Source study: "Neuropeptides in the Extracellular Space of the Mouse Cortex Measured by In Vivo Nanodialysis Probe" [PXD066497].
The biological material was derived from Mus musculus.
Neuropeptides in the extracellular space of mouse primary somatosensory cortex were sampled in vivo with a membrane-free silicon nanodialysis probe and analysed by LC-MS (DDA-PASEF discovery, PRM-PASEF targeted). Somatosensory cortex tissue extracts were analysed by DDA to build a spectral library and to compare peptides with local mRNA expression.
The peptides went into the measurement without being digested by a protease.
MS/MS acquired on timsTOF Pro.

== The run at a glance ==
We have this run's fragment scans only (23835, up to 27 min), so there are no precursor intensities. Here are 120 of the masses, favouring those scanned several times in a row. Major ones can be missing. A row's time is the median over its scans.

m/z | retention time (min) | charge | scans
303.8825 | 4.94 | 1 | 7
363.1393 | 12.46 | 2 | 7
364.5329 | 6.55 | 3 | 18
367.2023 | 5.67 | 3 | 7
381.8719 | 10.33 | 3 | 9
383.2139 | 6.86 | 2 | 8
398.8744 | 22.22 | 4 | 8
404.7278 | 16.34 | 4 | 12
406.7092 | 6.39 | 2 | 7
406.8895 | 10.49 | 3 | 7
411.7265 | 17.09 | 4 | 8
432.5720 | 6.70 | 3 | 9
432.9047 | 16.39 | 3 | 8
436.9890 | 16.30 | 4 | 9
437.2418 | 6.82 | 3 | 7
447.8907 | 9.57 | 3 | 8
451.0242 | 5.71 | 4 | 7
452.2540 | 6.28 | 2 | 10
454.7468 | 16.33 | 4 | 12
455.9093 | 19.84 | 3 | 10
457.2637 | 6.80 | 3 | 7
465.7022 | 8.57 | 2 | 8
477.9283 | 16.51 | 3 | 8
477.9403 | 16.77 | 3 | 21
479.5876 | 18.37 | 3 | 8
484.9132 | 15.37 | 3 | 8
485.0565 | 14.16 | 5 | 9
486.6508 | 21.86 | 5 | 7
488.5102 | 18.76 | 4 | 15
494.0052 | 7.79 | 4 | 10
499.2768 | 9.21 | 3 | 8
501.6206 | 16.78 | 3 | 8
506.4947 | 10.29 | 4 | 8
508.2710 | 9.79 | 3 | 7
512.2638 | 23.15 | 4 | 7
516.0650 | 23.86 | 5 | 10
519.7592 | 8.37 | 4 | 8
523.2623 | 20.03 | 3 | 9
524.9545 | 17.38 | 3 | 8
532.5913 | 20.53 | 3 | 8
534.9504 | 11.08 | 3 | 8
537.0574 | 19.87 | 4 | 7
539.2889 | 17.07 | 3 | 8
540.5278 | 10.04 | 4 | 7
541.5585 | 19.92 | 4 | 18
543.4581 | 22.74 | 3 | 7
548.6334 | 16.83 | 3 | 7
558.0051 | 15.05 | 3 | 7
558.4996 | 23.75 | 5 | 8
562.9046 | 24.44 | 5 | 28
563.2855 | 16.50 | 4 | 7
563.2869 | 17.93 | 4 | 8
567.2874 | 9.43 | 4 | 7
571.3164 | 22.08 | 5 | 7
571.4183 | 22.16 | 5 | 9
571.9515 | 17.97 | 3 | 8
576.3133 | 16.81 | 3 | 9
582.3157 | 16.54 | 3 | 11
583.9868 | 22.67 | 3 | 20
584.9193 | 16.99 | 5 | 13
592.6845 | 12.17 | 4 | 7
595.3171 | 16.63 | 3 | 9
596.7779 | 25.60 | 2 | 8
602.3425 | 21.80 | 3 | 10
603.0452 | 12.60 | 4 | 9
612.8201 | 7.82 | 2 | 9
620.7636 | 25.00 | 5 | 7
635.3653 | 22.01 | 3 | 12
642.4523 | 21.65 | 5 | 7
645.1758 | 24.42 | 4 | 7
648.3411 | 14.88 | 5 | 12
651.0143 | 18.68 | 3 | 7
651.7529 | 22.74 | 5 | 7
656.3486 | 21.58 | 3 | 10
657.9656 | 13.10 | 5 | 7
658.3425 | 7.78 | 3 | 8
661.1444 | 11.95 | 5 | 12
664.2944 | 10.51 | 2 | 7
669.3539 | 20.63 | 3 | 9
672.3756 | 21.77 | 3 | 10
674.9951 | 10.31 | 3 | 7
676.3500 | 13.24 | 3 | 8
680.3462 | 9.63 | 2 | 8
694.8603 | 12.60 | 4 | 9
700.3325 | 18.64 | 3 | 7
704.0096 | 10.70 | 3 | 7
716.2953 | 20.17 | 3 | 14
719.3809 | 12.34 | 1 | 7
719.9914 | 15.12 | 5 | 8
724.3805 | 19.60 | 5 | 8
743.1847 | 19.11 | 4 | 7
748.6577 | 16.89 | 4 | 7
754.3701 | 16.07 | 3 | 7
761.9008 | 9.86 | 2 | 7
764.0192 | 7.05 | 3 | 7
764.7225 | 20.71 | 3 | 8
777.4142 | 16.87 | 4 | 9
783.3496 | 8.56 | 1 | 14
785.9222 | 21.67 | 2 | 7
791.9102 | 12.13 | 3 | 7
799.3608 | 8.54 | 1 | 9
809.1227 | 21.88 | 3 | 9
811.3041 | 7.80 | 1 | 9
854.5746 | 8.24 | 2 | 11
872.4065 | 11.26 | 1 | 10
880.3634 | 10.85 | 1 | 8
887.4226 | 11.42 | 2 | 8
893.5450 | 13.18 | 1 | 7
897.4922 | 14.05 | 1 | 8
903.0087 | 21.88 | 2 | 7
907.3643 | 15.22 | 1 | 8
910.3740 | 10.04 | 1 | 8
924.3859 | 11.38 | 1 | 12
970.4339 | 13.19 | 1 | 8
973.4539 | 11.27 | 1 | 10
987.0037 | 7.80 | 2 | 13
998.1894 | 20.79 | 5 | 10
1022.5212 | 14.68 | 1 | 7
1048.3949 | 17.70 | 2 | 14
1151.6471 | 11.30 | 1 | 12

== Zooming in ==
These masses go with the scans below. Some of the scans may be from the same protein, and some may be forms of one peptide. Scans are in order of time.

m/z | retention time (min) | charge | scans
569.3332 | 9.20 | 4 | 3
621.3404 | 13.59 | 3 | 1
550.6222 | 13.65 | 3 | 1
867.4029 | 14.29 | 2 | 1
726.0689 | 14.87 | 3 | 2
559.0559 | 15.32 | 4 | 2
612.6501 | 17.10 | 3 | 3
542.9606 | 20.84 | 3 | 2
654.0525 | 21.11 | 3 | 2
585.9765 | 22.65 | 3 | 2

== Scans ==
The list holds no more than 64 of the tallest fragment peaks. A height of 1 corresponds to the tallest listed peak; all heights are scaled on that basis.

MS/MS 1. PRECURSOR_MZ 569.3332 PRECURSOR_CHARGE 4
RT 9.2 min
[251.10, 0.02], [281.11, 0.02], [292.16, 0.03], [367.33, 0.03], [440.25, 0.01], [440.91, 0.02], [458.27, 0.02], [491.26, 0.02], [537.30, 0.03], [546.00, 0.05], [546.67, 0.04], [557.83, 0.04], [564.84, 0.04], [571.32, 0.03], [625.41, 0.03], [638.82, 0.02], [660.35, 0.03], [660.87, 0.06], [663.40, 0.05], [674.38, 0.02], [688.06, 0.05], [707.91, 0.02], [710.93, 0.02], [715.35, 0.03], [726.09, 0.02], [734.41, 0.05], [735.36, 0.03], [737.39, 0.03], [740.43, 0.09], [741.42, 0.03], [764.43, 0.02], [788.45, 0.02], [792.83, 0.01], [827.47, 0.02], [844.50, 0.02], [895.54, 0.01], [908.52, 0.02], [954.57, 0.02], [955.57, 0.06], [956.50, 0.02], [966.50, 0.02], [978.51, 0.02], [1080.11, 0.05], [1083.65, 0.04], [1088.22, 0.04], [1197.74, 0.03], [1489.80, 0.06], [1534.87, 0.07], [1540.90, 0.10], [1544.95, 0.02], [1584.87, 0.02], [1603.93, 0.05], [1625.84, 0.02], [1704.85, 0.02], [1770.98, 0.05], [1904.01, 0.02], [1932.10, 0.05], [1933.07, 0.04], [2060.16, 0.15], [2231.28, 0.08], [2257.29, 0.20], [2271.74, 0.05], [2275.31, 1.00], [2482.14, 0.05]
Candidate: AVRKVADSKKLESKLDYKPV
Match confidence: 90%
Not ruled out: nothing close
Source protein: 26S proteasome regulatory subunit 10B (Psmc6, P62334)
Ions assigned: 2060.16 [b18], 1540.90 [b14], 740.43 [b7], 1534.87 [y13], 955.57 [b9], 1932.10 [b17], 663.40 [b12^2], 734.41 [y6], 1083.65 [b10], 564.84 [precursor-18^4], 625.41 [b6], 827.47 [b8], 844.50 [y7-18]

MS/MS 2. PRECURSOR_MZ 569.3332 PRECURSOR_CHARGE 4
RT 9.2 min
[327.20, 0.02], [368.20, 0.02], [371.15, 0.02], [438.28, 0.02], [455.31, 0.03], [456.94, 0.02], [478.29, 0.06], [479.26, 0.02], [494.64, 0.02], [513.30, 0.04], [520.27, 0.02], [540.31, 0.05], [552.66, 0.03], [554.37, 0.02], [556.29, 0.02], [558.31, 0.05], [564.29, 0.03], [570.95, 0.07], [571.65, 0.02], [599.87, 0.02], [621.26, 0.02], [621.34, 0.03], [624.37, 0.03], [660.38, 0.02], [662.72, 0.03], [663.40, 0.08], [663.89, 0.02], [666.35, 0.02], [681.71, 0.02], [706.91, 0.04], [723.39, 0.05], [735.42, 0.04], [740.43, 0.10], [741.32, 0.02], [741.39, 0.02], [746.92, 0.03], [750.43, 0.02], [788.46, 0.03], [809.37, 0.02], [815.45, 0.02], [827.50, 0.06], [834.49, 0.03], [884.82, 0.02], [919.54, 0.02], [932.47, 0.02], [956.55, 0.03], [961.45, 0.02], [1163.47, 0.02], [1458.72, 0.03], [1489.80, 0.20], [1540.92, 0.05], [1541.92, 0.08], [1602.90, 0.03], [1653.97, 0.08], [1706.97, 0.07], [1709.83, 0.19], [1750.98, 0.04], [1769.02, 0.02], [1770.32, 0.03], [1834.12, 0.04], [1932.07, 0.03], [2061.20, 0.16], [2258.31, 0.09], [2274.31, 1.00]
The same precursor as scan 1 and at about the same time. Shared peaks include that scan's b7, b12^2, b14 and b17.
Candidate: AVRKVADSKKLESKLDYKPV
Match confidence: 90%
Not ruled out: nothing close
Source protein: 26S proteasome regulatory subunit 10B (Psmc6, P62334)
Ions assigned: 2274.31 [precursor], 740.43 [b7], 663.40 [b12^2], 1653.97 [b15], 1541.92 [b14 M+1], 478.29 [b9^2], 827.50 [b15^2], 1540.92 [b14], 706.91 [b13^2], 1750.98 [b16-18], 1932.07 [b17], 455.31 [b4], 1769.02 [b16], 660.38 [y11^2], 554.37 [b5], 438.28 [b4-17]

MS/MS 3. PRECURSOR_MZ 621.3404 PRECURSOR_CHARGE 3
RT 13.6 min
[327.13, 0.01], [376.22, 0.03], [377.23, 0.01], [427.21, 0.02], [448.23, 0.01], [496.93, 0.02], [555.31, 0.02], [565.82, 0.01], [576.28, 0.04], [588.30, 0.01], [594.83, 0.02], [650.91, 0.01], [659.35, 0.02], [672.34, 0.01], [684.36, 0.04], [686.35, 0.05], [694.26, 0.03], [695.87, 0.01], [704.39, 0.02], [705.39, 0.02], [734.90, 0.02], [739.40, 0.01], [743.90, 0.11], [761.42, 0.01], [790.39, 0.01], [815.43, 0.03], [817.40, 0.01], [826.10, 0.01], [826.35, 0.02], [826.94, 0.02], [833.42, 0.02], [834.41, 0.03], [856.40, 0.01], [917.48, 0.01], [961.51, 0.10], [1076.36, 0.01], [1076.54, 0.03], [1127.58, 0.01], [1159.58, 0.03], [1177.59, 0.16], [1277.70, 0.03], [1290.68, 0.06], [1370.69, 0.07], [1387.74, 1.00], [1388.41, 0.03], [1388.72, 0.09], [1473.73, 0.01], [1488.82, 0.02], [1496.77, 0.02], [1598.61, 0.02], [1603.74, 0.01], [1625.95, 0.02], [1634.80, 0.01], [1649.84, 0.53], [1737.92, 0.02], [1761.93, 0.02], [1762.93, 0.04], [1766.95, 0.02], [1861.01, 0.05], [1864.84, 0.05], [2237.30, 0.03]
Candidate: VIYVPLTDKEKQWSR
Match confidence: 99%
Not ruled out: nothing close
Source protein: Protein-L-isoaspartate(D-aspartate) O-methyltransferase (Pcmt1, P23506)
Ions assigned: 1387.74 [y11], 1649.84 [y13], 1177.59 [y9], 743.90 [y12^2], 961.51 [y7], 1370.69 [y11-17], 1290.68 [y10], 576.28 [y4], 1762.93 [y14], 684.36 [internal-PLTDKE], 1159.58 [y9-18], 376.22 [b3], 1076.54 [y8], 427.21 [internal-PLTD], 704.39 [y5], 734.90 [y12-18^2], 833.42 [y6], 555.31 [internal-PLTDK], 448.23 [y3]

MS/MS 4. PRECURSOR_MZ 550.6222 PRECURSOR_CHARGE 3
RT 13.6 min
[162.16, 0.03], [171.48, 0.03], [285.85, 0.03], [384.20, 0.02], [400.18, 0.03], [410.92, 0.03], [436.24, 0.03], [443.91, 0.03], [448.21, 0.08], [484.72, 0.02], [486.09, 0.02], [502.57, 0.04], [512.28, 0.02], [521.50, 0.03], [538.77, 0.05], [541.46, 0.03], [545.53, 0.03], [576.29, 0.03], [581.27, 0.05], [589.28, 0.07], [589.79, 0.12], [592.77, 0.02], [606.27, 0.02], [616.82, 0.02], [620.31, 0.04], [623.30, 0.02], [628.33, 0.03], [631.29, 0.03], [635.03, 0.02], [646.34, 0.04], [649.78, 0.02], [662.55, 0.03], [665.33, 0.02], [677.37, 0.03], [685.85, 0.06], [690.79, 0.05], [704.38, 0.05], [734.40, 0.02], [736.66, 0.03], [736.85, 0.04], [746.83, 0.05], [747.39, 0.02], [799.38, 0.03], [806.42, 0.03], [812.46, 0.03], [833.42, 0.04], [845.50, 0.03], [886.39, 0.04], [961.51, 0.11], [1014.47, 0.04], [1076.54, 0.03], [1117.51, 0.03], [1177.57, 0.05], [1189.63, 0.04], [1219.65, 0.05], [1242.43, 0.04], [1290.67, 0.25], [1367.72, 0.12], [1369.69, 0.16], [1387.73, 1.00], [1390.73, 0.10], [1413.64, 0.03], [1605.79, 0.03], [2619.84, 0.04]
Compared with scan 3, the neutral mass is about 212.15 Da lighter. Recurring here: that scan's y4, y5, y6, y7, y8, y9, y10 and y11.
Candidate: YVPLTDKEKQWSR
Match confidence: 99%
Not ruled out: nothing close
Source protein: Protein-L-isoaspartate(D-aspartate) O-methyltransferase (Pcmt1, P23506)
Ions assigned: 1387.73 [y11], 1290.67 [y10], 1369.69 [y11-18], 961.51 [y7], 685.85 [b11-18^2], 704.38 [y5], 1177.57 [y9], 538.77 [y8^2], 833.42 [y6], 576.29 [y4], 1076.54 [y8]

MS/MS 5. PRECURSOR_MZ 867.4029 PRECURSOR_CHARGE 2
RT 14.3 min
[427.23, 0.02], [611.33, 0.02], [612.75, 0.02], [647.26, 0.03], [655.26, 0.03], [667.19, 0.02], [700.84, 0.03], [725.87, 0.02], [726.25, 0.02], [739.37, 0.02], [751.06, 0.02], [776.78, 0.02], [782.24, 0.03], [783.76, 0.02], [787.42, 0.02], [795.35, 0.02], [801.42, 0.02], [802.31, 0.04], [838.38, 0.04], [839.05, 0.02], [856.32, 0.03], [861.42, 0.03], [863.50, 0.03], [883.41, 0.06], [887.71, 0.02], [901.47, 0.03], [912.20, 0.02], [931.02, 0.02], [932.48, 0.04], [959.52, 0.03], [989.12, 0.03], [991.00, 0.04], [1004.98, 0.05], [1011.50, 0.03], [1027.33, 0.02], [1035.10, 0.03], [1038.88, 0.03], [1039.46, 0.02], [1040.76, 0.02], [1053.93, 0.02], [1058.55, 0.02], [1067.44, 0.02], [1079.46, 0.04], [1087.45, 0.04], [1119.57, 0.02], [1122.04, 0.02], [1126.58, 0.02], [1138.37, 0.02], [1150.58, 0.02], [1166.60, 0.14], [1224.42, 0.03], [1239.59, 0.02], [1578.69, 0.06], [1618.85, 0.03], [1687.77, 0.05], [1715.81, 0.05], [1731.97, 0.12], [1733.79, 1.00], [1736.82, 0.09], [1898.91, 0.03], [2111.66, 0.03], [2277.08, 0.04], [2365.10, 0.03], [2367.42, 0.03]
Candidate: TCESFPHAVDHILQH
Match confidence: 90%
Not ruled out: nothing close
Source protein: Haloacid dehalogenase-like hydrolase domain-containing protein 2 (Hdhd2, Q3UGR5)
Ions assigned: 1733.79 [precursor], 1166.60 [y10], 1578.69 [b14], 1087.45 [b10], 932.48 [y8], 802.31 [b7], 647.26 [b6-18], 612.75 [b11^2]

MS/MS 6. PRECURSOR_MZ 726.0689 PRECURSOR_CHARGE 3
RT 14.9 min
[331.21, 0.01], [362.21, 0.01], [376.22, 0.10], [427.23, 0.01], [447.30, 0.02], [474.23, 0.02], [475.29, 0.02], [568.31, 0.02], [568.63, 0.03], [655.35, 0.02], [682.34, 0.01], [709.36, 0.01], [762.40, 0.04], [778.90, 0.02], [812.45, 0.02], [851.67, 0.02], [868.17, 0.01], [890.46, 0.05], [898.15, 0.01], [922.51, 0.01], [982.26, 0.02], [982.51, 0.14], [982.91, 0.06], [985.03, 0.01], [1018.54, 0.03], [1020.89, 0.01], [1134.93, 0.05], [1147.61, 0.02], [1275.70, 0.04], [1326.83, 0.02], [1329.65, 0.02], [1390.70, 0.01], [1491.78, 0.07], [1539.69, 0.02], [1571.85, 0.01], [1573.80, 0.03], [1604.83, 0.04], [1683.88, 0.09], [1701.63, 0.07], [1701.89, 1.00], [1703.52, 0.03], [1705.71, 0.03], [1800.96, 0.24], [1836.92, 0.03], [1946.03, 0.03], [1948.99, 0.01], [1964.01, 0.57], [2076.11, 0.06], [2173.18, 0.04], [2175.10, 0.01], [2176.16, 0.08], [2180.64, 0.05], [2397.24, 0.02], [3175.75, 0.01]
Against scan 3, this peptide measures about 314.19 Da heavier. Recurring here: that scan's b3. Moved by the same mass: scan 3's y3 to 762.40 (y5 here), y4 to 890.46 (y6 here), y6 to 1147.61 (y8 here), y7 to 1275.70 (y9 here), y8 to 1390.70 (y10 here).
Candidate: VIYVPLTDKEKQWSRWK
Match confidence: 99%
Not ruled out: nothing close
Source protein: Protein-L-isoaspartate(D-aspartate) O-methyltransferase (Pcmt1, P23506)
Ions assigned: 1701.89 [y13], 1964.01 [y15], 1800.96 [y14], 982.51 [y15^2], 376.22 [b3], 1683.88 [y13-18], 2176.16 [precursor], 1491.78 [y11], 890.46 [y6], 1275.70 [y9], 1604.83 [y12], 762.40 [y5], 1018.54 [y7], 1946.03 [y15-18], 475.29 [b4], 1147.61 [y8], 1390.70 [y10], 922.51 [b15^2]

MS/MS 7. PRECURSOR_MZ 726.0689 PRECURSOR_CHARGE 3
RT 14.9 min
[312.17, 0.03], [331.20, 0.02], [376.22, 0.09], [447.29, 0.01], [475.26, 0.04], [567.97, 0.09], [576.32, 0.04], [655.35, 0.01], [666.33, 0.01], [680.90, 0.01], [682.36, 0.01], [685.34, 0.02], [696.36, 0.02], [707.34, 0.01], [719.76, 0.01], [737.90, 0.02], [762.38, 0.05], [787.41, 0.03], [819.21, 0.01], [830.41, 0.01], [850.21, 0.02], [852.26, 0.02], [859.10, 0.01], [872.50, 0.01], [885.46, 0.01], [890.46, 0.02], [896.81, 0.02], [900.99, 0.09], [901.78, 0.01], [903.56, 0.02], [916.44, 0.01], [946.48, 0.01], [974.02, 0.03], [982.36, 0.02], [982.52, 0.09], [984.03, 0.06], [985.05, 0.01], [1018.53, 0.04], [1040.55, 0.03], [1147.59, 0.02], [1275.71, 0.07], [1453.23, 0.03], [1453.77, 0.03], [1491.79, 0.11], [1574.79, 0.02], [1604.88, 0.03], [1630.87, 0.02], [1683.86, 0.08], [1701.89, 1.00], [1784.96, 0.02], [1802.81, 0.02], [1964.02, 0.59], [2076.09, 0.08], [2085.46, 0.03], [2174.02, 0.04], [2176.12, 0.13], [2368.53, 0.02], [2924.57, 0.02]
The same precursor as scan 6 and at about the same time. Shared peaks include scan 6's b3, y6, y8, y9, y11, y13, y15 and y15^2.
Candidate: VIYVPLTDKEKQWSRWK
Match confidence: 99%
Not ruled out: nothing close
Source protein: Protein-L-isoaspartate(D-aspartate) O-methyltransferase (Pcmt1, P23506)
Ions assigned: 1701.89 [y13], 1964.02 [y15], 1491.79 [y11], 376.22 [b3], 900.99 [y14^2], 982.52 [y15^2], 1683.86 [y13-18], 1275.71 [y9], 576.32 [y4], 974.02 [y15-17^2], 1147.59 [y8], 890.46 [y6]

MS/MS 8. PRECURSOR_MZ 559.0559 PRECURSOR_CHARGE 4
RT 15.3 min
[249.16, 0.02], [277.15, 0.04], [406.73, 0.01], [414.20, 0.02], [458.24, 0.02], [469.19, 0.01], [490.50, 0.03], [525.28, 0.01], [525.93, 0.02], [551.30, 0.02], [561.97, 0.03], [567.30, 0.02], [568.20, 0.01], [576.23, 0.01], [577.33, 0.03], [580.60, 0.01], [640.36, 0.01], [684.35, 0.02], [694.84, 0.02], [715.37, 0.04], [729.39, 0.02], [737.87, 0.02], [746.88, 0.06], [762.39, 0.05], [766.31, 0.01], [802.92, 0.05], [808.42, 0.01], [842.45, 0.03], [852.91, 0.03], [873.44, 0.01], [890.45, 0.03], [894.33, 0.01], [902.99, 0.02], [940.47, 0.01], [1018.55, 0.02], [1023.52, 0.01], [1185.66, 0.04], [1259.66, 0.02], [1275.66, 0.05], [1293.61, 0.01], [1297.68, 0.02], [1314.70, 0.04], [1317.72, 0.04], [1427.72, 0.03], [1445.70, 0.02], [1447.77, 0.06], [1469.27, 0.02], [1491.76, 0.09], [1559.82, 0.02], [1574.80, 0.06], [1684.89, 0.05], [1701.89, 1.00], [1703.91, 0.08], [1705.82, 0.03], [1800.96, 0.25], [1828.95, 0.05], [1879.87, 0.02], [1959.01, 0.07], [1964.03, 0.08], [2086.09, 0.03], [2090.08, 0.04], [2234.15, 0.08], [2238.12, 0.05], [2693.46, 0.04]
Compared with scan 6, this peptide measures about 57.01 Da heavier. Recurring here: that scan's y5, y6, y7, y11, y13, y14 and y15.
Candidate: GVIYVPLTDKEKQWSRWK
Match confidence: 90%
Not ruled out: nothing close
Source protein: Protein-L-isoaspartate(D-aspartate) O-methyltransferase (Pcmt1, P23506)
Ions assigned: 1701.89 [y13], 1800.96 [y14], 1491.76 [y11], 1964.03 [y15], 802.92 [y12^2], 762.39 [y5], 277.15 [internal-IY], 890.45 [y6], 842.45 [y13-18^2], 684.35 [internal-PLTDKE], 249.16 [internal-IY-28], 1018.55 [y7], 737.87 [y11-17^2]

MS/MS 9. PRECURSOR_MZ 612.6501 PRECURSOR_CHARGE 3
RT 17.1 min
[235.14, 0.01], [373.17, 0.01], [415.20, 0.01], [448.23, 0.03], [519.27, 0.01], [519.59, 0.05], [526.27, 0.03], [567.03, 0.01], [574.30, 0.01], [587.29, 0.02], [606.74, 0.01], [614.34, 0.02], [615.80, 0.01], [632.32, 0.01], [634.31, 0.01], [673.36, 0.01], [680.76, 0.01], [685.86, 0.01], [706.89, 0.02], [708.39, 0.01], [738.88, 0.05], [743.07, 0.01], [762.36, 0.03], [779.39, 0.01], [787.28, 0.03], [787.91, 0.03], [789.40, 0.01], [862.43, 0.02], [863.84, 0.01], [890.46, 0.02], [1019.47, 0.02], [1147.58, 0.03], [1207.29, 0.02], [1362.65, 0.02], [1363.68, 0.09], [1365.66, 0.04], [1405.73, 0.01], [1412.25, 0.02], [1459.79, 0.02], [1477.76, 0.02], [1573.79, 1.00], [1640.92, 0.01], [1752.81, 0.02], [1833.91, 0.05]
Relative to scan 4, the neutral mass is about 186.08 Da heavier. Shifted by that mass: scan 4's y4 to 762.36 (y5 here), y5 to 890.46 (y6 here), y9 to 1363.68 (y10 here), y11 to 1573.79 (y12 here).
Candidate: YVPLTDKEKQWSRW
Match confidence: 99%
Not ruled out: nothing close
Source protein: Protein-L-isoaspartate(D-aspartate) O-methyltransferase (Pcmt1, P23506)
Ions assigned: 1573.79 [y12], 1363.68 [y10], 738.88 [y11^2], 448.23 [y3], 762.36 [y5], 890.46 [y6], 685.86 [b11-18^2], 634.31 [y4], 373.17 [y5-17^2], 574.30 [y8^2]

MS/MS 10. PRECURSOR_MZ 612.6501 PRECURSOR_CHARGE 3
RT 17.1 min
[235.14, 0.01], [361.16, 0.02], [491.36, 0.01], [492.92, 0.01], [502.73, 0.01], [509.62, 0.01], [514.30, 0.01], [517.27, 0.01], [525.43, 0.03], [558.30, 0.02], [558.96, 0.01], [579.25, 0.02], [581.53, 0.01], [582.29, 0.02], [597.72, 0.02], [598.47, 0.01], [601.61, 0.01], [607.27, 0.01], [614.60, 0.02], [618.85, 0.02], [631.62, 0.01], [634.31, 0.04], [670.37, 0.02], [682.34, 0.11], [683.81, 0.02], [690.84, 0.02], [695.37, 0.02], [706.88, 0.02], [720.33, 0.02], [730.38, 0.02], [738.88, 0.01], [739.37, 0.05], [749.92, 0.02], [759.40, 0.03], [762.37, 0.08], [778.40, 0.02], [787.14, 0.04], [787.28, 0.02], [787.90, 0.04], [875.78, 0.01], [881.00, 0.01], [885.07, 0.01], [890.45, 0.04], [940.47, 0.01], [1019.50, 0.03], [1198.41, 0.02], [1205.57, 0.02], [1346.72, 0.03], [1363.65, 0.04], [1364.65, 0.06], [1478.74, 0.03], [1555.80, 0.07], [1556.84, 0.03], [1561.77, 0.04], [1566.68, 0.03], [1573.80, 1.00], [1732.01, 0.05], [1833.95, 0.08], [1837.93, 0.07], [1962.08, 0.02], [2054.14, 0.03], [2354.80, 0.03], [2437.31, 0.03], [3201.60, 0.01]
Same precursor as scan 9 and at about the same time. Recurring here: scan 9's y4, y5, y6, y11^2 and y12.
Candidate: YVPLTDKEKQWSRW
Match confidence: 99%
Not ruled out: nothing close
Source protein: Protein-L-isoaspartate(D-aspartate) O-methyltransferase (Pcmt1, P23506)
Ions assigned: 1573.80 [y12], 682.34 [y10^2], 762.37 [y5], 1555.80 [y12-18], 890.45 [y6], 634.31 [y4], 1019.50 [y7], 730.38 [y11-17^2], 778.40 [y12-18^2], 235.14 [a2], 738.88 [y11^2], 492.92 [y11^3], 514.30 [internal-KEKQ]

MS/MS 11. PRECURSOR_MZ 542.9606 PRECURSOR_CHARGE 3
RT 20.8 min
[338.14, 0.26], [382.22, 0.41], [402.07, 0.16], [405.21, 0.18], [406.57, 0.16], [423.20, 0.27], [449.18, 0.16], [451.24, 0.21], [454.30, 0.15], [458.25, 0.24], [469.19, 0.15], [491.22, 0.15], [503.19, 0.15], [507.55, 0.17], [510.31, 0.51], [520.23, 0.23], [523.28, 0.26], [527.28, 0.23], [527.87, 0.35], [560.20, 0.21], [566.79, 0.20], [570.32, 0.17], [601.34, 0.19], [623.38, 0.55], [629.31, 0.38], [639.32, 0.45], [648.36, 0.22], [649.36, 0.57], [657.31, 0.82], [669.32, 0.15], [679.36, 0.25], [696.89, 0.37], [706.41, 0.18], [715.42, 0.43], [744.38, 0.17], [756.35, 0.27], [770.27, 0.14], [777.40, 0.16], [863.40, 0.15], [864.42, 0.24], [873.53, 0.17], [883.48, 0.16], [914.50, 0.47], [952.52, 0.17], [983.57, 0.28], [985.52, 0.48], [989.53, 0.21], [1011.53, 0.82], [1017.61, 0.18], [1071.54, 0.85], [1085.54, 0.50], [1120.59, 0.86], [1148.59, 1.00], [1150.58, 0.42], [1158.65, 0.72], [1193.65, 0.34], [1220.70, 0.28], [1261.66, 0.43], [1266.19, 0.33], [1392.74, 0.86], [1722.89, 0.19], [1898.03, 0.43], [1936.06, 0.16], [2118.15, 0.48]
Candidate: SFPHAVDHILQHLL
Match confidence: 90%
Not ruled out: nothing close
Source protein: Haloacid dehalogenase-like hydrolase domain-containing protein 2 (Hdhd2, Q3UGR5)
Ions assigned: 1158.65 [y10], 623.38 [y5], 510.31 [y4], 639.32 [b6], 696.89 [y12^2], 648.36 [y11^2], 873.53 [y7]

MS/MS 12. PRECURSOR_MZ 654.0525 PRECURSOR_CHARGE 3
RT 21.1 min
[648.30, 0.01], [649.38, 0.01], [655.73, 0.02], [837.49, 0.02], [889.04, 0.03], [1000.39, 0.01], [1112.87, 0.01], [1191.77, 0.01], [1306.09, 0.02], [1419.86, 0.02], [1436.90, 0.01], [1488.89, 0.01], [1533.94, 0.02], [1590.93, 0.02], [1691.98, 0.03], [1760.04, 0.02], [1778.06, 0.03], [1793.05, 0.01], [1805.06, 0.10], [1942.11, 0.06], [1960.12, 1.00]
Candidate: [Acetyl]-AARRALKAVLVDLNGTLH
Match confidence: 90%
Not ruled out: nothing close
Source protein: Haloacid dehalogenase-like hydrolase domain-containing protein 2 (Hdhd2, Q3UGR5)
Ions assigned: 1960.12 [precursor], 1805.06 [b17], 1691.98 [b16], 1419.86 [b13], 837.49 [b16-18^2], 1533.94 [b14], 1590.93 [b15], 1191.77 [b11]

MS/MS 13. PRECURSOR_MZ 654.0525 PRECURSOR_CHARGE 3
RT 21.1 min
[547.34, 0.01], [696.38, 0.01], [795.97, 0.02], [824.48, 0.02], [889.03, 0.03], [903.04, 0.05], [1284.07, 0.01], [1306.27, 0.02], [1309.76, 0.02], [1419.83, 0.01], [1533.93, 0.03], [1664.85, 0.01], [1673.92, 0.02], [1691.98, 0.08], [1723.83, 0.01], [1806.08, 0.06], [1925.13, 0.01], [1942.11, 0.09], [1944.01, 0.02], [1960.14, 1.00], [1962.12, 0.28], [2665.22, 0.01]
Candidate: [Acetyl]-AARRALKAVLVDLNGTLH
Match confidence: 60%
Not ruled out: nothing close
Source protein: Haloacid dehalogenase-like hydrolase domain-containing protein 2 (Hdhd2, Q3UGR5), if the peptide is right
Ions assigned: 1960.14 [precursor], 1691.98 [b16], 903.04 [b17^2], 1533.93 [b14], 795.97 [b15^2]

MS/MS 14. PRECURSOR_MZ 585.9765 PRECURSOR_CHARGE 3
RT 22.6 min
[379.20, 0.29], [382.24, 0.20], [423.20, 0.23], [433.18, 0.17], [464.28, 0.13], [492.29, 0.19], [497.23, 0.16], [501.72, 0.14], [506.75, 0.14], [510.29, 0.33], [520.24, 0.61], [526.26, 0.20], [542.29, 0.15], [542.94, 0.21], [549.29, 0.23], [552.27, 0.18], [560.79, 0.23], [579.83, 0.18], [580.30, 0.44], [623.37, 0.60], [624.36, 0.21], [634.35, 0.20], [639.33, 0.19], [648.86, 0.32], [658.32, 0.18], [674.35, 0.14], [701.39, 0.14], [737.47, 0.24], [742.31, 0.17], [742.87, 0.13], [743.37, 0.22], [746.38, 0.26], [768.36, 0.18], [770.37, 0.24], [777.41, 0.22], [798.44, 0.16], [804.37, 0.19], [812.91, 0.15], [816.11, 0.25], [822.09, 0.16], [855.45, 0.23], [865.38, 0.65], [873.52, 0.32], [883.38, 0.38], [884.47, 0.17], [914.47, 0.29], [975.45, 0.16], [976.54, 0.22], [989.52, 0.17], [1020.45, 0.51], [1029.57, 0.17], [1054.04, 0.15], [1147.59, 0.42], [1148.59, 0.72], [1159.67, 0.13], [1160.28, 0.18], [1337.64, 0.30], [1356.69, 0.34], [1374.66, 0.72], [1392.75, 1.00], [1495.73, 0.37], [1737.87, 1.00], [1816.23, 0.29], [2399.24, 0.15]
Relative to scan 11, the neutral mass is about 129.05 Da heavier. The peaks in common include that scan's y4, y5 and y7. Moved by the same mass: scan 11's b6 to 768.36 (b7 here).
Candidate: ESFPHAVDHILQHLL
Match confidence: 99%
Not ruled out: nothing close
Source protein: Haloacid dehalogenase-like hydrolase domain-containing protein 2 (Hdhd2, Q3UGR5)
Ions assigned: 1392.75 [y12], 1374.66 [b12], 865.38 [b8-18], 623.37 [y5], 1020.45 [b9], 580.30 [precursor-17^3], 883.38 [b8], 510.29 [y4], 873.52 [y7], 382.24 [y3], 579.83 [y10^2], 768.36 [b7], 812.91 [b14^2], 501.72 [b9-18^2]

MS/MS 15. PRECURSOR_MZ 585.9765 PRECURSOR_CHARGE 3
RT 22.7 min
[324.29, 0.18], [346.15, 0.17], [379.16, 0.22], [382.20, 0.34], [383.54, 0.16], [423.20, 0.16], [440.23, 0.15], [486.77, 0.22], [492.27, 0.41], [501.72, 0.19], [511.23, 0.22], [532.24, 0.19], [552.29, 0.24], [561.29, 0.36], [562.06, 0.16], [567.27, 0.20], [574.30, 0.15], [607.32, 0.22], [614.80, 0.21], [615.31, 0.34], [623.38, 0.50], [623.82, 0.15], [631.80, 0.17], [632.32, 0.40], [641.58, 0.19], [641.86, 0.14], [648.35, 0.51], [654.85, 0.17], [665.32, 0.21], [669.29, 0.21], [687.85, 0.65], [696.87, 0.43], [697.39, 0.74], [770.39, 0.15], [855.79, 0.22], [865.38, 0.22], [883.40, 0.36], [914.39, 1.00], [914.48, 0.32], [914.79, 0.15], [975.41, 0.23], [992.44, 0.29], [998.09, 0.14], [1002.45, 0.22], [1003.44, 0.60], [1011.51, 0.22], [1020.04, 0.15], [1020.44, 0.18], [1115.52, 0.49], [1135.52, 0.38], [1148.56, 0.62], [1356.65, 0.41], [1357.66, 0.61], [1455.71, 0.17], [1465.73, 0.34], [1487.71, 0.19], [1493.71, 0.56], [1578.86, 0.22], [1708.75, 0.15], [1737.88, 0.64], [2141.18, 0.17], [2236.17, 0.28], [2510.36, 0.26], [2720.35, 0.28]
Same precursor as scan 14 and at about the same time. Shared peaks include scan 14's b8, b9 and y5.
Candidate: ESFPHAVDHILQHLL
Match confidence: 90%
Not ruled out: nothing close
Source protein: Haloacid dehalogenase-like hydrolase domain-containing protein 2 (Hdhd2, Q3UGR5)
Ions assigned: 687.85 [b12^2], 1357.66 [b12-17], 1493.71 [b13-18], 648.35 [y11^2], 623.38 [y5], 1115.52 [b10-18], 696.87 [y12^2], 1356.65 [b12-18], 883.40 [b8], 865.38 [b8-18], 1002.45 [b9-18], 614.80 [b11-18^2], 669.29 [b6], 567.27 [b10^2], 501.72 [b9-18^2], 1020.44 [b9], 423.20 [internal-HAVD], 623.82 [b11^2]

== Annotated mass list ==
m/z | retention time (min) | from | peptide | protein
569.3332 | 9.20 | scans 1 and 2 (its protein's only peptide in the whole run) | AVRKVADSKKLESKLDYKPV | Psmc6 (rests on one peptide)
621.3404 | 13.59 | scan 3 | VIYVPLTDKEKQWSR | Pcmt1
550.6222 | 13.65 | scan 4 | YVPLTDKEKQWSR | Pcmt1
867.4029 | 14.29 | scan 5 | TCESFPHAVDHILQH | Hdhd2
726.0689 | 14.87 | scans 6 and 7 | VIYVPLTDKEKQWSRWK | Pcmt1
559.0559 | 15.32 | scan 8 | GVIYVPLTDKEKQWSRWK | Pcmt1
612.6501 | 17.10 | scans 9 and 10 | YVPLTDKEKQWSRW | Pcmt1
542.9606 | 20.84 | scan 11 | SFPHAVDHILQHLL | Hdhd2
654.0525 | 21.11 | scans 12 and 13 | [Acetyl]-AARRALKAVLVDLNGTLH | Hdhd2
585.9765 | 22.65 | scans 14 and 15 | ESFPHAVDHILQHLL | Hdhd2

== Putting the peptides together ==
- Scans 3, 4, 6, 7, 8, 9 and 10: 5 peptides of Protein-L-isoaspartate(D-aspartate) O-methyltransferase (Pcmt1, P23506). These scans cover residues 210-227 of its 227 residues.
- Scans 5, 11, 12, 14 and 15: 4 peptides of Haloacid dehalogenase-like hydrolase domain-containing protein 2 (Hdhd2, Q3UGR5). These scans cover residues 2-19 and 243-259 of its 259 residues. Scan 13 may belong here too.